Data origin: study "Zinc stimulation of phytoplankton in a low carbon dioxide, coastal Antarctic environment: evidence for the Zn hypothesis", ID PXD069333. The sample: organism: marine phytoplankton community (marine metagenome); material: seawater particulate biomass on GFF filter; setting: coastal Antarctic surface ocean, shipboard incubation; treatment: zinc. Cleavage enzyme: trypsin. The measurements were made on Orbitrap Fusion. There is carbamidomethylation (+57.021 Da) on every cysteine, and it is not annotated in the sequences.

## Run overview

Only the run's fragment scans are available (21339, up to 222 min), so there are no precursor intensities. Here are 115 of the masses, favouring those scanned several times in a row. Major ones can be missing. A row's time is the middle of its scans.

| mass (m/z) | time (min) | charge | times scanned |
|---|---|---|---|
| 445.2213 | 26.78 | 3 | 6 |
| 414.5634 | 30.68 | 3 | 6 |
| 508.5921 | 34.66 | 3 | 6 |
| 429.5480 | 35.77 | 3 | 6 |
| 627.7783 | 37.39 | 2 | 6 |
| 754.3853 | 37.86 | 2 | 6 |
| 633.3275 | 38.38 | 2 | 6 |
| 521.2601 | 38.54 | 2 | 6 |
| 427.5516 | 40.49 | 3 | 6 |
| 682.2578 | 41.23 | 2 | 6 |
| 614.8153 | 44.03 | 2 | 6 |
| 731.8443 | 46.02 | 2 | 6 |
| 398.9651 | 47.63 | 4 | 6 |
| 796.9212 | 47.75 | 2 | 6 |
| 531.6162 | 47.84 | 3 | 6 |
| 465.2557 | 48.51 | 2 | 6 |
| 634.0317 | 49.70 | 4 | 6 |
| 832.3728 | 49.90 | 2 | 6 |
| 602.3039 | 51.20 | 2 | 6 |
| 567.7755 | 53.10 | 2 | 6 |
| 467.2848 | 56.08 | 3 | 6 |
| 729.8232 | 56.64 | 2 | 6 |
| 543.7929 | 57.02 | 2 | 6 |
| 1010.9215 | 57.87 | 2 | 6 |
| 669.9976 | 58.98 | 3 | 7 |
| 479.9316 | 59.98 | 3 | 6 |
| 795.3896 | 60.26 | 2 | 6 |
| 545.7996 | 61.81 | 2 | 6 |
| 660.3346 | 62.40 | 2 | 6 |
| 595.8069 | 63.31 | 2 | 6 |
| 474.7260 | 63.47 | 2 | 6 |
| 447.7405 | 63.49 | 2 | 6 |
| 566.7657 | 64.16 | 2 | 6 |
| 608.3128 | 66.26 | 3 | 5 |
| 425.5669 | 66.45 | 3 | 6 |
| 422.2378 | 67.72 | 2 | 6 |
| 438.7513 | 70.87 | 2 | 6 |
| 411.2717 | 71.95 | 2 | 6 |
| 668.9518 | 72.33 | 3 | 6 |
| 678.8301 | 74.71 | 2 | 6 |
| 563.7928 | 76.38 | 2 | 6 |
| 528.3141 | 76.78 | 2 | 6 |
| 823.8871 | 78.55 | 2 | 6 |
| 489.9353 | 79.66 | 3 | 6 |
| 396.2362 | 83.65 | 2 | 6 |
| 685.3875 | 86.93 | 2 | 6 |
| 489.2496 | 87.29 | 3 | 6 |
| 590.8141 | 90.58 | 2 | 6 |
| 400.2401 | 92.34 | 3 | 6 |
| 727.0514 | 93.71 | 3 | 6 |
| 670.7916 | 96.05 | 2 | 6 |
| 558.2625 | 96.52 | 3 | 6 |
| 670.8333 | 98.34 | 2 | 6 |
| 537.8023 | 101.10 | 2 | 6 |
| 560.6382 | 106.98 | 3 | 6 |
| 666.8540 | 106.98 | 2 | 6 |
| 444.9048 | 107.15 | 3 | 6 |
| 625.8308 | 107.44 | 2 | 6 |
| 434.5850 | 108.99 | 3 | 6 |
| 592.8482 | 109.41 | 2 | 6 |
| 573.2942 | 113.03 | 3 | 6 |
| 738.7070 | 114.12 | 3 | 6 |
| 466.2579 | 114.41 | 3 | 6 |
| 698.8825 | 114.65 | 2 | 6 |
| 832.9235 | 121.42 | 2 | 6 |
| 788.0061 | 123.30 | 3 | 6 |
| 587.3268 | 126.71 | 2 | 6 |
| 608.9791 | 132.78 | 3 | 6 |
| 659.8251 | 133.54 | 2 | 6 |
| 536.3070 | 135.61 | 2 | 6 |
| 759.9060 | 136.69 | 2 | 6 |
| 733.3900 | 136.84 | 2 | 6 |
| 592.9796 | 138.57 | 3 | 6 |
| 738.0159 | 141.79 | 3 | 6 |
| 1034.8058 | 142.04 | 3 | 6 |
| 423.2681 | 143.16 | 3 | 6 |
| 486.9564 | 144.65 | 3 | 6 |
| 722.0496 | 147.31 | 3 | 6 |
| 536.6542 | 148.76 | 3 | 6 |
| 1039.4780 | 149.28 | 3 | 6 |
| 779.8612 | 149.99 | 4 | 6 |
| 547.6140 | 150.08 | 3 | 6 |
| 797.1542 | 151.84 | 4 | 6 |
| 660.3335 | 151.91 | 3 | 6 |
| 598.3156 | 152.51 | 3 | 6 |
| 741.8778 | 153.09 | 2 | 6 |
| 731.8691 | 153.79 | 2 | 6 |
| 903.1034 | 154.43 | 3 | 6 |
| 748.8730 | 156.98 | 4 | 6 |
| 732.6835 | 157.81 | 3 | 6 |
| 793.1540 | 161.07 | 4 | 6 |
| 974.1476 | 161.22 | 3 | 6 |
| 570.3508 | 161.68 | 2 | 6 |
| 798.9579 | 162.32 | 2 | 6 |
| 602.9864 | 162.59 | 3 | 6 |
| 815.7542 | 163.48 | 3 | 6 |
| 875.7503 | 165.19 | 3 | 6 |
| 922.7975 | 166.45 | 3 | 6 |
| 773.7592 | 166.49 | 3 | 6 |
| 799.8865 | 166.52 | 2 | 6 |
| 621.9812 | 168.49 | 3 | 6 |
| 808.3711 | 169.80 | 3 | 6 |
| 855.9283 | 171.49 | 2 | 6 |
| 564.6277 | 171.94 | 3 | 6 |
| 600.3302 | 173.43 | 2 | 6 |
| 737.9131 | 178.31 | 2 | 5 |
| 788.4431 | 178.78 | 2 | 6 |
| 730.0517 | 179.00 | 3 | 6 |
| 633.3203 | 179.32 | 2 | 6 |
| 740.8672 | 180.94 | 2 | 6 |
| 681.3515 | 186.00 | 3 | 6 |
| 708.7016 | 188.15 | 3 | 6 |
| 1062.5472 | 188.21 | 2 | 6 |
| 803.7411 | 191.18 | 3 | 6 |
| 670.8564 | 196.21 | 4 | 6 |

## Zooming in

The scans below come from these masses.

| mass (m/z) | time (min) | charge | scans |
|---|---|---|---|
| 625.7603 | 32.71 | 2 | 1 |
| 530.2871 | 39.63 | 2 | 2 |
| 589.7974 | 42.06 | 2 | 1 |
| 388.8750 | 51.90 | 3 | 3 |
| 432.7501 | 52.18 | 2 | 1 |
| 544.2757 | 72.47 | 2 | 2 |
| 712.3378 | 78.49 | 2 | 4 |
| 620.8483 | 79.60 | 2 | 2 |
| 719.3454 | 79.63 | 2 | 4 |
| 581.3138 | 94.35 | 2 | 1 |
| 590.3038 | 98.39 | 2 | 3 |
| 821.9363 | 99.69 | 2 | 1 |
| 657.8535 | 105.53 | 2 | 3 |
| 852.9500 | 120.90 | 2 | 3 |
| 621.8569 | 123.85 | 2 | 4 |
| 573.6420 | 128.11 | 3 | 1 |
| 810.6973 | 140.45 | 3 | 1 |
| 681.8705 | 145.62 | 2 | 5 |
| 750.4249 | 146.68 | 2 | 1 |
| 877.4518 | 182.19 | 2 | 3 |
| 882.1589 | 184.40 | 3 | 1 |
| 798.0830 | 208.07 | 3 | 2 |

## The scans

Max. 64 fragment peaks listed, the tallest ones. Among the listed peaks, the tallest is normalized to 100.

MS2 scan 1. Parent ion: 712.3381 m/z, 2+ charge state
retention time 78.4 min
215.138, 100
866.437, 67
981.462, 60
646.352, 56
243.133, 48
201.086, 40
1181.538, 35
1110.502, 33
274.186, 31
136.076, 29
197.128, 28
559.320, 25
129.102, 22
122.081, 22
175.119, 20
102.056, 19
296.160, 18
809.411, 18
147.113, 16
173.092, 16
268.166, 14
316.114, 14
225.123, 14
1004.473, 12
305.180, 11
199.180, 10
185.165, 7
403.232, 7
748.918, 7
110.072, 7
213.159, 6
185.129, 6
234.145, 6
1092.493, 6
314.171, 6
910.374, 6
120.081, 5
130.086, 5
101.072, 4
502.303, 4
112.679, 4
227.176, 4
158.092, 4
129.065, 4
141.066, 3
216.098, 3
Match: ELAEDGYSGVEVR (confidence 0.99)
Identified fragments:
y1+: 175.119
y2+: 274.186
y3+: 403.232
y4+: 502.303
y5+: 559.320
y6+: 646.352
y7+: 809.411
y8+: 866.437
y9+: 981.462
y10+: 1110.502
y11+: 1181.538
b2+: 243.133
b3+: 314.171
y1-NH3+: 158.092
y10-H2O+: 1092.493
b2-H2O+: 225.123
b3-H2O+: 296.160
a1+: 102.056
a2+: 215.138
int(AE-CO): 173.092
int(LA): 185.129
int(AE): 201.086
int(AED): 316.114
imm Y: 136.076

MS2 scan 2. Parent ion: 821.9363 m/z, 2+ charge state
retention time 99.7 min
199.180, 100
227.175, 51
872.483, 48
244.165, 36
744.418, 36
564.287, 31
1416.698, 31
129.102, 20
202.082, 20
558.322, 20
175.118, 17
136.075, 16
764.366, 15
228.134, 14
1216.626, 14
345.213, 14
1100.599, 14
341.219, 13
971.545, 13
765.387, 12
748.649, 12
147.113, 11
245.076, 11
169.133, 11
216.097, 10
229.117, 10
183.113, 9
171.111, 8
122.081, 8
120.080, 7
Match: no peptide assigned

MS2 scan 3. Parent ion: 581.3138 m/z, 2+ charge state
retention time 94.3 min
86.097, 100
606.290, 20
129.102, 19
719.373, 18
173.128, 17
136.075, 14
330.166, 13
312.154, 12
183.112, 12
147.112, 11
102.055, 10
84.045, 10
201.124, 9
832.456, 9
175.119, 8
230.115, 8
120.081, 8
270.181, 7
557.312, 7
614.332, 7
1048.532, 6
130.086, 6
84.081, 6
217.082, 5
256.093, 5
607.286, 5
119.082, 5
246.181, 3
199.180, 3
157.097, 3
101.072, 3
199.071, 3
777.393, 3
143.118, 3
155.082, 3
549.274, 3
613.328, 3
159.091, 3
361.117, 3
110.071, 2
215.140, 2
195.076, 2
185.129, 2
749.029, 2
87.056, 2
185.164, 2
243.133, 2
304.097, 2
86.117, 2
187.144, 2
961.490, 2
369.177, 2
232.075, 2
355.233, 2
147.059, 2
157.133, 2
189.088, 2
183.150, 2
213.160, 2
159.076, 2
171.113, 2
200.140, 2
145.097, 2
Match: LSELLGCE[Methyl]VK (confidence 0.90)
Identified fragments:
y1+: 147.112
y2+: 246.181
y4+: 549.274
y5+: 606.290
y6+: 719.373
y7+: 832.456
y8+: 961.490
y9+: 1048.532
b2+: 201.124
b3+: 330.166
y1-H2O+: 129.102
y1-NH3+: 130.086
b2-H2O+: 183.112
b3-H2O+: 312.154
a2+: 173.128
int(LG-CO): 143.118
int(LG): 171.113
int(SE-CO): 189.088
int(SE-H2O): 199.071
int(EL-CO): 215.140
int(SE): 217.082
int(EL): 243.133
int(CE[Methyl]): 304.097
int(GCE[Methyl]): 361.117
imm E-H2O: 84.045
imm K-NH3: 84.081
imm L/I: 86.097
imm E: 102.055

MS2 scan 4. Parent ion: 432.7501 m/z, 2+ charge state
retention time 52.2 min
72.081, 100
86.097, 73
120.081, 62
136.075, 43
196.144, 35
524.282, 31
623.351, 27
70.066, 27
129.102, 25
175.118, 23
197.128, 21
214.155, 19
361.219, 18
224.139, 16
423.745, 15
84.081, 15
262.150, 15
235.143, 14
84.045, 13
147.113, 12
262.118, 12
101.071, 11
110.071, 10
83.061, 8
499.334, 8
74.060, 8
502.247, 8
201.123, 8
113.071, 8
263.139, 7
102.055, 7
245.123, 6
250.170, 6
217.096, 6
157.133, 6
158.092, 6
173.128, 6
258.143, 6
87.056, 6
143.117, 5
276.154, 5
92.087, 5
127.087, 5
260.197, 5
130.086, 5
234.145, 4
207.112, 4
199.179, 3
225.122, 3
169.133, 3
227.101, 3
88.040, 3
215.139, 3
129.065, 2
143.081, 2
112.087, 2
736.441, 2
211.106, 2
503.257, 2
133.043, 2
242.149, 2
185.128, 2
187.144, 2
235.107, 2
Match: QLVYVSR (confidence 0.95)
Identified fragments:
y1+: 175.118
y2+: 262.150
y3+: 361.219
y4+: 524.282
y5+: 623.351
b2+: 242.149
y1-NH3+: 158.092
y2-NH3+: 245.123
b2-H2O+: 224.139
b2-NH3+: 225.122
a1+: 101.071
a2+: 214.155
prec-H2O++: 423.745
int(VY-CO): 235.143
int(VY): 263.139
imm V: 72.081
imm Q-NH3: 84.045
imm L/I: 86.097
imm R-NH3: 112.087
imm Y: 136.075

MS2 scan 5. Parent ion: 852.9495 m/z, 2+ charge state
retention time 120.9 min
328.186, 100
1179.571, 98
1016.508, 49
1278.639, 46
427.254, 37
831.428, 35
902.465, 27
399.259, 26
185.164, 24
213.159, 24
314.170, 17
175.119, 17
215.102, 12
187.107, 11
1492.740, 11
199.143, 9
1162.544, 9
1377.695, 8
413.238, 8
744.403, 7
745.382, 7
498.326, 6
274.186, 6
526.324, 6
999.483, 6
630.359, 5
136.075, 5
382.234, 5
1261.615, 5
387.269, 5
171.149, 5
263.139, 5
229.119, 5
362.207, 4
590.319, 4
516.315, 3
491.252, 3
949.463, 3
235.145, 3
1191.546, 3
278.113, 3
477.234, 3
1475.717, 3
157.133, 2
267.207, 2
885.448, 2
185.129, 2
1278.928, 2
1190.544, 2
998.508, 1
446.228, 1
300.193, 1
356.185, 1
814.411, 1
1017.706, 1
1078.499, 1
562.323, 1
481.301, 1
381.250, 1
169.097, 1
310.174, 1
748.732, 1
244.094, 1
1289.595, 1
Match: VLDVVYNASNNELVR (confidence 0.99)
Identified fragments:
y1+: 175.119
y2+: 274.186
y3+: 387.269
y4+: 516.315
y5+: 630.359
y6+: 744.403
y7+: 831.428
y8+: 902.465
y9+: 1016.508
y10+: 1179.571
y11+: 1278.639
y12+: 1377.695
y13+: 1492.740
b2+: 213.159
b3+: 328.186
b4+: 427.254
b5+: 526.324
y8-NH3+: 885.448
y9-NH3+: 999.483
y10-NH3+: 1162.544
y11-NH3+: 1261.615
y13-NH3+: 1475.717
b3-H2O+: 310.174
a2+: 185.164
a3+: 300.193
a4+: 399.259
a5+: 498.326
int(VV-CO): 171.149
int(DV-CO): 187.107
int(VV): 199.143
int(DV): 215.102
int(LD): 229.119
int(VY-CO): 235.145
int(NE): 244.094
int(VY): 263.139
int(YN): 278.113
int(DVV): 314.170
int(VVY): 362.207
int(DVVY): 477.234
imm Y: 136.075

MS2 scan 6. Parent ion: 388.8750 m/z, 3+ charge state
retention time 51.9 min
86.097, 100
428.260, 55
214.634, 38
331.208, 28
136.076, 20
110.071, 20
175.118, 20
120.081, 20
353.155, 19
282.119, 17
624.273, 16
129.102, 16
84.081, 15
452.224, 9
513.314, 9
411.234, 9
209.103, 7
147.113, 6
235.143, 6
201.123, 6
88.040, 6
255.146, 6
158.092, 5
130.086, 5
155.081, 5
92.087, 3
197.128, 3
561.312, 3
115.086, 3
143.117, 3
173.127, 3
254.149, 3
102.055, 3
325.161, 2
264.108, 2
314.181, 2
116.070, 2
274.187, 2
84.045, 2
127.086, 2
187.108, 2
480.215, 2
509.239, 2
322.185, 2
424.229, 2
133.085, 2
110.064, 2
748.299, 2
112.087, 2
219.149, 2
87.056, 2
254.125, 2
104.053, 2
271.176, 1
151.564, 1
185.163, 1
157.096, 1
Match: SGHAVGDIPGVR (confidence 0.99)
Identified fragments:
y1+: 175.118
y2+: 274.187
y3+: 331.208
y4+: 428.260
y4++: 214.634
y5++: 271.176
b3+: 282.119
b4+: 353.155
b5+: 452.224
b7+: 624.273
y1-NH3+: 158.092
y3-NH3+: 314.181
y4-NH3+: 411.234
b3-H2O+: 264.108
a3+: 254.125
a4+: 325.161
a5+: 424.229
int(PG-CO): 127.086
int(VG-CO): 129.102
int(PG): 155.081
int(VG): 157.096
int(HA): 209.103
int(PGV): 254.149
imm L/I: 86.097
imm D: 88.040
imm H: 110.071
imm R-NH3: 112.087

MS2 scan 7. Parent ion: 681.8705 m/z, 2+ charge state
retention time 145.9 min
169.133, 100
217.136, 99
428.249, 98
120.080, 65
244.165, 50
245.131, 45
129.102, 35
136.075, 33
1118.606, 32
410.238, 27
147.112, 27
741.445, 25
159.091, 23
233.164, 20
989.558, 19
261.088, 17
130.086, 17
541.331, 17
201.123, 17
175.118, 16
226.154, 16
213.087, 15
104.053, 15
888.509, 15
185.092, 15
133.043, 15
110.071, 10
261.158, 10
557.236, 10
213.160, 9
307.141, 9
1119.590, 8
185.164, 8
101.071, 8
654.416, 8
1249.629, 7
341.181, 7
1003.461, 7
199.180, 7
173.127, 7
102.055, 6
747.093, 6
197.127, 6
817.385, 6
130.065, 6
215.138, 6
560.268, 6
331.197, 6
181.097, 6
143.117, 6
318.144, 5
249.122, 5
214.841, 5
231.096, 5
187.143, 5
Match: unknown

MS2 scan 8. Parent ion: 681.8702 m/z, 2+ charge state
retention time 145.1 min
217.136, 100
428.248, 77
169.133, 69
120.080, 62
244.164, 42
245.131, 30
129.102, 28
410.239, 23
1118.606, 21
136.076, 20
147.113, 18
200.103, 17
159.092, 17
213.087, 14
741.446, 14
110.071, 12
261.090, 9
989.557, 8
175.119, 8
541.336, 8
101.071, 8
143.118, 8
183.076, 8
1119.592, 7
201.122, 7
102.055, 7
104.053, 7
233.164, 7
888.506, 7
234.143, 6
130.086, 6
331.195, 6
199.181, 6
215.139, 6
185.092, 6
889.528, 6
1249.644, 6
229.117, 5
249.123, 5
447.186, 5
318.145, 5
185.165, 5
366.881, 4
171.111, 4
Match: not identified

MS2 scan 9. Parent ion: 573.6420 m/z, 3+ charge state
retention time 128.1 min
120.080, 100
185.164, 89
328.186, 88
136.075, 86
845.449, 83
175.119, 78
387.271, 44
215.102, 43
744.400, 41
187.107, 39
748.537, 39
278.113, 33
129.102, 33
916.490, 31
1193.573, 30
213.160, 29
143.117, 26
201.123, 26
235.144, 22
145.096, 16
Match: VLDVVYNASNNE[Methyl]LVR (confidence 0.40)
Identified fragments:
y1+: 175.119
y3+: 387.271
y7+: 845.449
y8+: 916.490
b2+: 213.160
b3+: 328.186
a2+: 185.164
int(DV-CO): 187.107
int(DV): 215.102
int(YN): 278.113
imm Y: 136.075

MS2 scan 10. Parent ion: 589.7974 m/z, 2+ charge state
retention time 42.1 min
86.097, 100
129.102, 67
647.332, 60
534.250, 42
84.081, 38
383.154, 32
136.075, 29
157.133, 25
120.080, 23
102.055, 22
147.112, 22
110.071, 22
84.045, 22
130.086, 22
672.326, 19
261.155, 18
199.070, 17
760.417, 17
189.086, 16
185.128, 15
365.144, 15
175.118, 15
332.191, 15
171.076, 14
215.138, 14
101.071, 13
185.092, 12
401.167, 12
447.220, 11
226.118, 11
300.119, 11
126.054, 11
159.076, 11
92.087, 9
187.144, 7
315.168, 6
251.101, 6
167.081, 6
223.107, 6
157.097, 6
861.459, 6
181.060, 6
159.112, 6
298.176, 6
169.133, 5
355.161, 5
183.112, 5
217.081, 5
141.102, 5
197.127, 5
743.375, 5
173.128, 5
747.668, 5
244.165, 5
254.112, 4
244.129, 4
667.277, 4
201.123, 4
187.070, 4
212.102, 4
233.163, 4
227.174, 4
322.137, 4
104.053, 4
Match: ESTTIISDANK (confidence 0.99)
Identified fragments:
y1+: 147.112
y2+: 261.155
y3+: 332.191
y4+: 447.220
y5+: 534.250
y6+: 647.332
y7+: 760.417
y8+: 861.459
b2+: 217.081
y1-H2O+: 129.102
y1-NH3+: 130.086
y2-NH3+: 244.129
y3-NH3+: 315.168
b2-H2O+: 199.070
b3-H2O+: 300.119
b4-H2O+: 401.167
a1+: 102.055
a2+: 189.086
int(DA-CO): 159.076
int(IS-CO): 173.128
int(IS-H2O): 183.112
int(DA): 187.070
int(TI-CO): 187.144
int(TI-H2O): 197.127
int(IS): 201.123
int(TI): 215.138
int(II): 227.174
imm E-H2O: 84.045
imm K-NH3: 84.081
imm L/I: 86.097

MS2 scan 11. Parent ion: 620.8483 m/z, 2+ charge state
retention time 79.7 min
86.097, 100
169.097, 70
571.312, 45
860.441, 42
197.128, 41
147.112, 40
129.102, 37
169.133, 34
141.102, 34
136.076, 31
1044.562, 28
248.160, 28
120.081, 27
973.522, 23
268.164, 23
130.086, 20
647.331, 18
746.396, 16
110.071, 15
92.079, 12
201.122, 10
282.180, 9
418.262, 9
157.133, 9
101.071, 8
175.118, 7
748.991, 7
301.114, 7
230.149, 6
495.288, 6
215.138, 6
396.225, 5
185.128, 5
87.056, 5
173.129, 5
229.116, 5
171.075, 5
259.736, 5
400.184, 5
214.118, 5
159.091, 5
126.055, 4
Match: VPAINVNDAVTK (confidence 0.99)
Identified fragments:
y1+: 147.112
y2+: 248.160
y4+: 418.262
y6+: 647.331
y7+: 746.396
y8+: 860.441
y9+: 973.522
y10+: 1044.562
y11++: 571.312
b2+: 197.128
b3+: 268.164
b5+: 495.288
y1-H2O+: 129.102
y1-NH3+: 130.086
y2-H2O+: 230.149
a2+: 169.133
int(PA-CO): 141.102
int(AI-CO): 157.133
int(PA): 169.097
int(VT-CO): 173.129
int(AI): 185.128
int(VT): 201.122
int(NV): 214.118
int(PAI): 282.180
int(NDA): 301.114
int(PAIN): 396.225
imm L/I: 86.097
imm N: 87.056

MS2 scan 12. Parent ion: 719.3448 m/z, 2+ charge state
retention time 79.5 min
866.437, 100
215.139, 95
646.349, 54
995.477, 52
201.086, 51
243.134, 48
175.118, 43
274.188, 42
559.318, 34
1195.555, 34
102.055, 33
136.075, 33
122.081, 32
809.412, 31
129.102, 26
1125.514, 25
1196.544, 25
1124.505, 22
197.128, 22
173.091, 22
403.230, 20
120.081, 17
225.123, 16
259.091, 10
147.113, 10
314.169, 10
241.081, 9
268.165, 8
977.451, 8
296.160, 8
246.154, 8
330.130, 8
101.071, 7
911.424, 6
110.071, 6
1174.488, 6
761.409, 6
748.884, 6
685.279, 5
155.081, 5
Match: unidentified

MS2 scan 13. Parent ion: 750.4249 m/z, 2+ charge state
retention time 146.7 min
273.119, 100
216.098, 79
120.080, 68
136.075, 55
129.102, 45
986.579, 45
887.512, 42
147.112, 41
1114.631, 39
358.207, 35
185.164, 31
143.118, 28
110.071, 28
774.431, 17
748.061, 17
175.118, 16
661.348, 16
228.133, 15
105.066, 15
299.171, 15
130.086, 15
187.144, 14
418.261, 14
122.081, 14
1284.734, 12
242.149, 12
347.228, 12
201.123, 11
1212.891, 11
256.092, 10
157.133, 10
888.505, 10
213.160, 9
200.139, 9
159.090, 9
Match: SQGIQVILNEASLK (confidence 0.99)
Identified fragments:
y1+: 147.112
y3+: 347.228
y4+: 418.261
y6+: 661.348
y7+: 774.431
y8+: 887.512
y9+: 986.579
y10+: 1114.631
y12+: 1284.734
b2+: 216.098
b3+: 273.119
y1-H2O+: 129.102
y1-NH3+: 130.086
b3-NH3+: 256.092
int(VI-CO): 185.164
int(QV-CO): 200.139
int(SL): 201.123
int(VI): 213.160
int(QV): 228.133
int(IQ): 242.149
int(QGI): 299.171

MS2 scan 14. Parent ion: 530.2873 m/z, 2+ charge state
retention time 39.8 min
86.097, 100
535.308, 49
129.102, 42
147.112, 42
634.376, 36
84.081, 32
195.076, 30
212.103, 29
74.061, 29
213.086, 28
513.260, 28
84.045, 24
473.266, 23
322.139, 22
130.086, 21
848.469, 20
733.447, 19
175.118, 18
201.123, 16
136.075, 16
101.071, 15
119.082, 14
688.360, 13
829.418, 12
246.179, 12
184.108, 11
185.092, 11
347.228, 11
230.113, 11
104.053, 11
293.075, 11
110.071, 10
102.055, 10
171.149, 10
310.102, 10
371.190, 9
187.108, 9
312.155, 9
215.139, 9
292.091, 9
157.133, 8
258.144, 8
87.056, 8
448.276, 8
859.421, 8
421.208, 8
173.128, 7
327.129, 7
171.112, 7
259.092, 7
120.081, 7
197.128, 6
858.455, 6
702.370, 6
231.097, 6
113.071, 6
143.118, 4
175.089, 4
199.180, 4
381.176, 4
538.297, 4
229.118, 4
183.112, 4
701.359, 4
Match: NPDVVSTTVK (confidence 0.99)
Identified fragments:
y1+: 147.112
y2+: 246.179
y3+: 347.228
y4+: 448.276
y5+: 535.308
y6+: 634.376
y7+: 733.447
y8+: 848.469
y9++: 473.266
b2+: 212.103
b3+: 327.129
y1-H2O+: 129.102
y1-NH3+: 130.086
b2-NH3+: 195.076
b3-NH3+: 310.102
a1+: 87.056
a2+: 184.108
int(PDV): 312.155
imm T: 74.061
imm K-NH3: 84.081

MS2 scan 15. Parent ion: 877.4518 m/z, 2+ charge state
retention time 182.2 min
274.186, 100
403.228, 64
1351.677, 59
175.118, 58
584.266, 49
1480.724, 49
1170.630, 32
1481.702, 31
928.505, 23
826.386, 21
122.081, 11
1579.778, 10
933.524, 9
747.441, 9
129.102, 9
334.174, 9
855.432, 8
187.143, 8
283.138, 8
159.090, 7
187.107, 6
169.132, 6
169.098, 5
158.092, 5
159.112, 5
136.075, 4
Match: unassigned

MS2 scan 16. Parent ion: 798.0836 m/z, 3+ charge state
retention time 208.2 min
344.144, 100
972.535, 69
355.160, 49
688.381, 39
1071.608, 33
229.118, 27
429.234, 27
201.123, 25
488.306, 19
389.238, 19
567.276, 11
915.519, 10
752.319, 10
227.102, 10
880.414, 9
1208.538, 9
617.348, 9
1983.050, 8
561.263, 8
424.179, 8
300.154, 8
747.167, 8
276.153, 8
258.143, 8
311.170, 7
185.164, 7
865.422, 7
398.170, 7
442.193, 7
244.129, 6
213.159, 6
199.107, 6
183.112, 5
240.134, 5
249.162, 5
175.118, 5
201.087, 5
Match: unknown

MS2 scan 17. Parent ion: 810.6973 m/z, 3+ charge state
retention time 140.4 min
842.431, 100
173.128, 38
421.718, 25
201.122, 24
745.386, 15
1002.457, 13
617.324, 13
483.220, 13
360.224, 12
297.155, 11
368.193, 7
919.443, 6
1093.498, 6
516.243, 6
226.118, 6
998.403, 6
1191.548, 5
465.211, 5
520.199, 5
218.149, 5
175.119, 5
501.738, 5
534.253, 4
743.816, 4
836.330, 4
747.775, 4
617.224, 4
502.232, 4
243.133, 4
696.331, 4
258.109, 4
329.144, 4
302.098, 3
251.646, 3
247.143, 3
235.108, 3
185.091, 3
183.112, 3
Match: TVFDAADDYLETSCPGAAADAAAK (confidence 0.90)
Identified fragments:
y2+: 218.149
y4+: 360.224
y7+: 617.324
y9+: 745.386
y10+: 842.431
y10++: 421.718
y11+: 1002.457
y11++: 501.738
b2+: 201.122
b5+: 534.253
b9+: 998.403
b2-H2O+: 183.112
b5-H2O+: 516.243
b10-H2O+: 1093.498
a2+: 173.128
int(PGA): 226.118
int(LE): 243.133
int(VF): 247.143
int(DAA): 258.109
int(PGAA): 297.155
int(ADD): 302.098
int(AAAD): 329.144
int(PGAAA): 368.193
int(PGAAAD): 483.220

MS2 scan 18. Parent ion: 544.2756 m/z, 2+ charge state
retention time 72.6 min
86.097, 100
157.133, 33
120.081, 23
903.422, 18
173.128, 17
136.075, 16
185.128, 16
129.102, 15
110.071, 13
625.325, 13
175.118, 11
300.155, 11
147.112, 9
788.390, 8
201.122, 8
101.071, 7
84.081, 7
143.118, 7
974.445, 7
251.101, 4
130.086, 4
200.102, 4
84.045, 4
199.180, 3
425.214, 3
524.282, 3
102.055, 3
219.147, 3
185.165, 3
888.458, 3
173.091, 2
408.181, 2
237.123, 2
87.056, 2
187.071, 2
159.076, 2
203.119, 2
Match: LADYTVSYR (confidence 0.99)
Identified fragments:
y1+: 175.118
y3+: 425.214
y4+: 524.282
y5+: 625.325
y6+: 788.390
y7+: 903.422
y8+: 974.445
b2+: 185.128
b3+: 300.155
y3-NH3+: 408.181
a2+: 157.133
int(AD-CO): 159.076
int(TV-CO): 173.128
int(AD): 187.071
int(TV): 201.122
int(SY): 251.101
imm L/I: 86.097
imm Y: 136.075

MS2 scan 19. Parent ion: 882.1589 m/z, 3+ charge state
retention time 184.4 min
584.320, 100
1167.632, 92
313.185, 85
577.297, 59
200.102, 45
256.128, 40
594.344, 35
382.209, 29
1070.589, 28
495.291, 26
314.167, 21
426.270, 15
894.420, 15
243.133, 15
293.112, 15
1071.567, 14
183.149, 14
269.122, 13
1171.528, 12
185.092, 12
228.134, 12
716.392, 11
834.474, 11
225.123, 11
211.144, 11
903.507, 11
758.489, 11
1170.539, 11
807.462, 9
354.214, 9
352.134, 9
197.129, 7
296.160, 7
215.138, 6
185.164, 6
Match: AQLIPGNILPLESMPPGTVVNQVEK (confidence 0.90)
Identified fragments:
y6+: 716.392
y10+: 1070.589
y11+: 1167.632
y11++: 584.320
b2+: 200.102
b3+: 313.185
b4+: 426.270
b8+: 807.462
b3-NH3+: 296.160
int(IP-CO): 183.149
int(IP): 211.144
int(LE-CO): 215.138
int(LE-H2O): 225.123
int(NI): 228.134
int(LE): 243.133
int(PGT): 256.128
int(PGN): 269.122
int(IPGN): 382.209
int(PGNIL): 495.291

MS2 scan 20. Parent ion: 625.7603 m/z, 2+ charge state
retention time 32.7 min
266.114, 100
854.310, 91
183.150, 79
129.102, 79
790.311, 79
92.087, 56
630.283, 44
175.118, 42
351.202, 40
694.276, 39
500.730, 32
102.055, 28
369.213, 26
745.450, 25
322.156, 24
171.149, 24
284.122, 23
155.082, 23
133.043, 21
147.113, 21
Match: EGPLCEENM[Oxidation]R (confidence 0.99)
Identified fragments:
y1+: 175.118
y2+: 322.156
y5+: 694.276
y6+: 854.310
b3+: 284.122
y5-CH4SO+: 630.283
y6-CH4SO+: 790.311
b3-H2O+: 266.114
a1+: 102.055
imm C(cam): 133.043

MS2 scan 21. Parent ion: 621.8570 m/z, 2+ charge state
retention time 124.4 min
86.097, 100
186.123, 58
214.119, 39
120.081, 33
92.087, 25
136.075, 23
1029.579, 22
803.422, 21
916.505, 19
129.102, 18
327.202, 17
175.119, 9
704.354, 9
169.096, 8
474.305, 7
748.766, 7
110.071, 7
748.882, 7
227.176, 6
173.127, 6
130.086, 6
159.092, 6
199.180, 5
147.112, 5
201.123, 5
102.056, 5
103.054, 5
Match: NVLIVDDSIVR (confidence 0.50); or NVLLVDDSIVR (confidence 0.50)
Identified fragments, assuming the first:
y1+: 175.119
y4+: 474.305
y6+: 704.354
y7+: 803.422
y8+: 916.505
y9+: 1029.579
b2+: 214.119
b3+: 327.202
a2+: 186.123
int(SI-CO): 173.127
int(LI-CO): 199.180
int(SI): 201.123
int(LI): 227.176
imm L/I: 86.097

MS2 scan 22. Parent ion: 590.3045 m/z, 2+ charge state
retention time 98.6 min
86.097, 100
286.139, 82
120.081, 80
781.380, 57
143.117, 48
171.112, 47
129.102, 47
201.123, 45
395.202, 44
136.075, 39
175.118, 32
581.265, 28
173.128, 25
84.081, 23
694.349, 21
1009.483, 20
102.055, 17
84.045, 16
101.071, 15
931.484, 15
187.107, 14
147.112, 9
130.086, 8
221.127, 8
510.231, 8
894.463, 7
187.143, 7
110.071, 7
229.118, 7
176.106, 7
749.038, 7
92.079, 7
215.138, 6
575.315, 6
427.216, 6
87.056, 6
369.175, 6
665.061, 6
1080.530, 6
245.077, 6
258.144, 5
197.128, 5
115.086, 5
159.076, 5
Match: VADISLADYGR (confidence 0.99)
Identified fragments:
y1+: 175.118
y3+: 395.202
y4+: 510.231
y5+: 581.265
y6+: 694.349
y7+: 781.380
y8+: 894.463
y9+: 1009.483
y10+: 1080.530
b2+: 171.112
b3+: 286.139
a2+: 143.117
a3+: 258.144
int(IS-CO): 173.128
int(IS): 201.123
int(DI): 229.118
imm L/I: 86.097
imm Y: 136.075

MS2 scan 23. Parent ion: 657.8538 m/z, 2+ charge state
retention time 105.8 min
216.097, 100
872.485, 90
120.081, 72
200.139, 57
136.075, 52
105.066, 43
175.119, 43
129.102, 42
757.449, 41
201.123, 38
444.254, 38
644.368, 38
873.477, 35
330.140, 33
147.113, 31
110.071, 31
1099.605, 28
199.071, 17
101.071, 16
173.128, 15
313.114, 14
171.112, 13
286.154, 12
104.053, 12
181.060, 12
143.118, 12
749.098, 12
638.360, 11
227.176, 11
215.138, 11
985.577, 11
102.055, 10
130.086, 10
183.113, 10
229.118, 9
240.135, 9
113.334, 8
Match: SQNIDLSLPTAR (confidence 0.99)
Identified fragments:
y1+: 175.119
y4+: 444.254
y6+: 644.368
y7+: 757.449
y8+: 872.485
y9+: 985.577
y10+: 1099.605
b2+: 216.097
b3+: 330.140
b2-NH3+: 199.071
b3-NH3+: 313.114
int(LS-CO): 173.128
int(LS-H2O): 183.113
int(LS): 201.123
int(ID): 229.118
imm Q: 101.071

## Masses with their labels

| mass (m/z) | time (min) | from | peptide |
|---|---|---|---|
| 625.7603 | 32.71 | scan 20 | EGPLCEENM[Oxidation]R |
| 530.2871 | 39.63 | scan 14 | NPDVVSTTVK |
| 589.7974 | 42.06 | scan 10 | ESTTIISDANK |
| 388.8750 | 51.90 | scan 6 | SGHAVGDIPGVR |
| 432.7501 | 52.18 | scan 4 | QLVYVSR |
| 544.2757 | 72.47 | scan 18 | LADYTVSYR |
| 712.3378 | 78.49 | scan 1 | ELAEDGYSGVEVR |
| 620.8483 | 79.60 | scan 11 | VPAINVNDAVTK |
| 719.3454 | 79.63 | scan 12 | not assigned |
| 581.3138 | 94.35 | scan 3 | LSELLGCE[Methyl]VK |
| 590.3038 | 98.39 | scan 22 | VADISLADYGR |
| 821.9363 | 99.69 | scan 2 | not assigned |
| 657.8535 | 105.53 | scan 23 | SQNIDLSLPTAR |
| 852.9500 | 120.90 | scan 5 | VLDVVYNASNNELVR |
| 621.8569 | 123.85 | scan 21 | NVLIVDDSIVR (I or L uncertain) |
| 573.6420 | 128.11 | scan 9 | VLDVVYNASNNE[Methyl]LVR (only a guess) |
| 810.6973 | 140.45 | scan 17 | TVFDAADDYLETSCPGAAADAAAK |
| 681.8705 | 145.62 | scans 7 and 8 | not assigned |
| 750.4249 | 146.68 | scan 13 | SQGIQVILNEASLK |
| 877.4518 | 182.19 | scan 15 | not assigned |
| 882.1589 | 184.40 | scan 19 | AQLIPGNILPLESMPPGTVVNQVEK |
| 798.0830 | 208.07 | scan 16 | not assigned |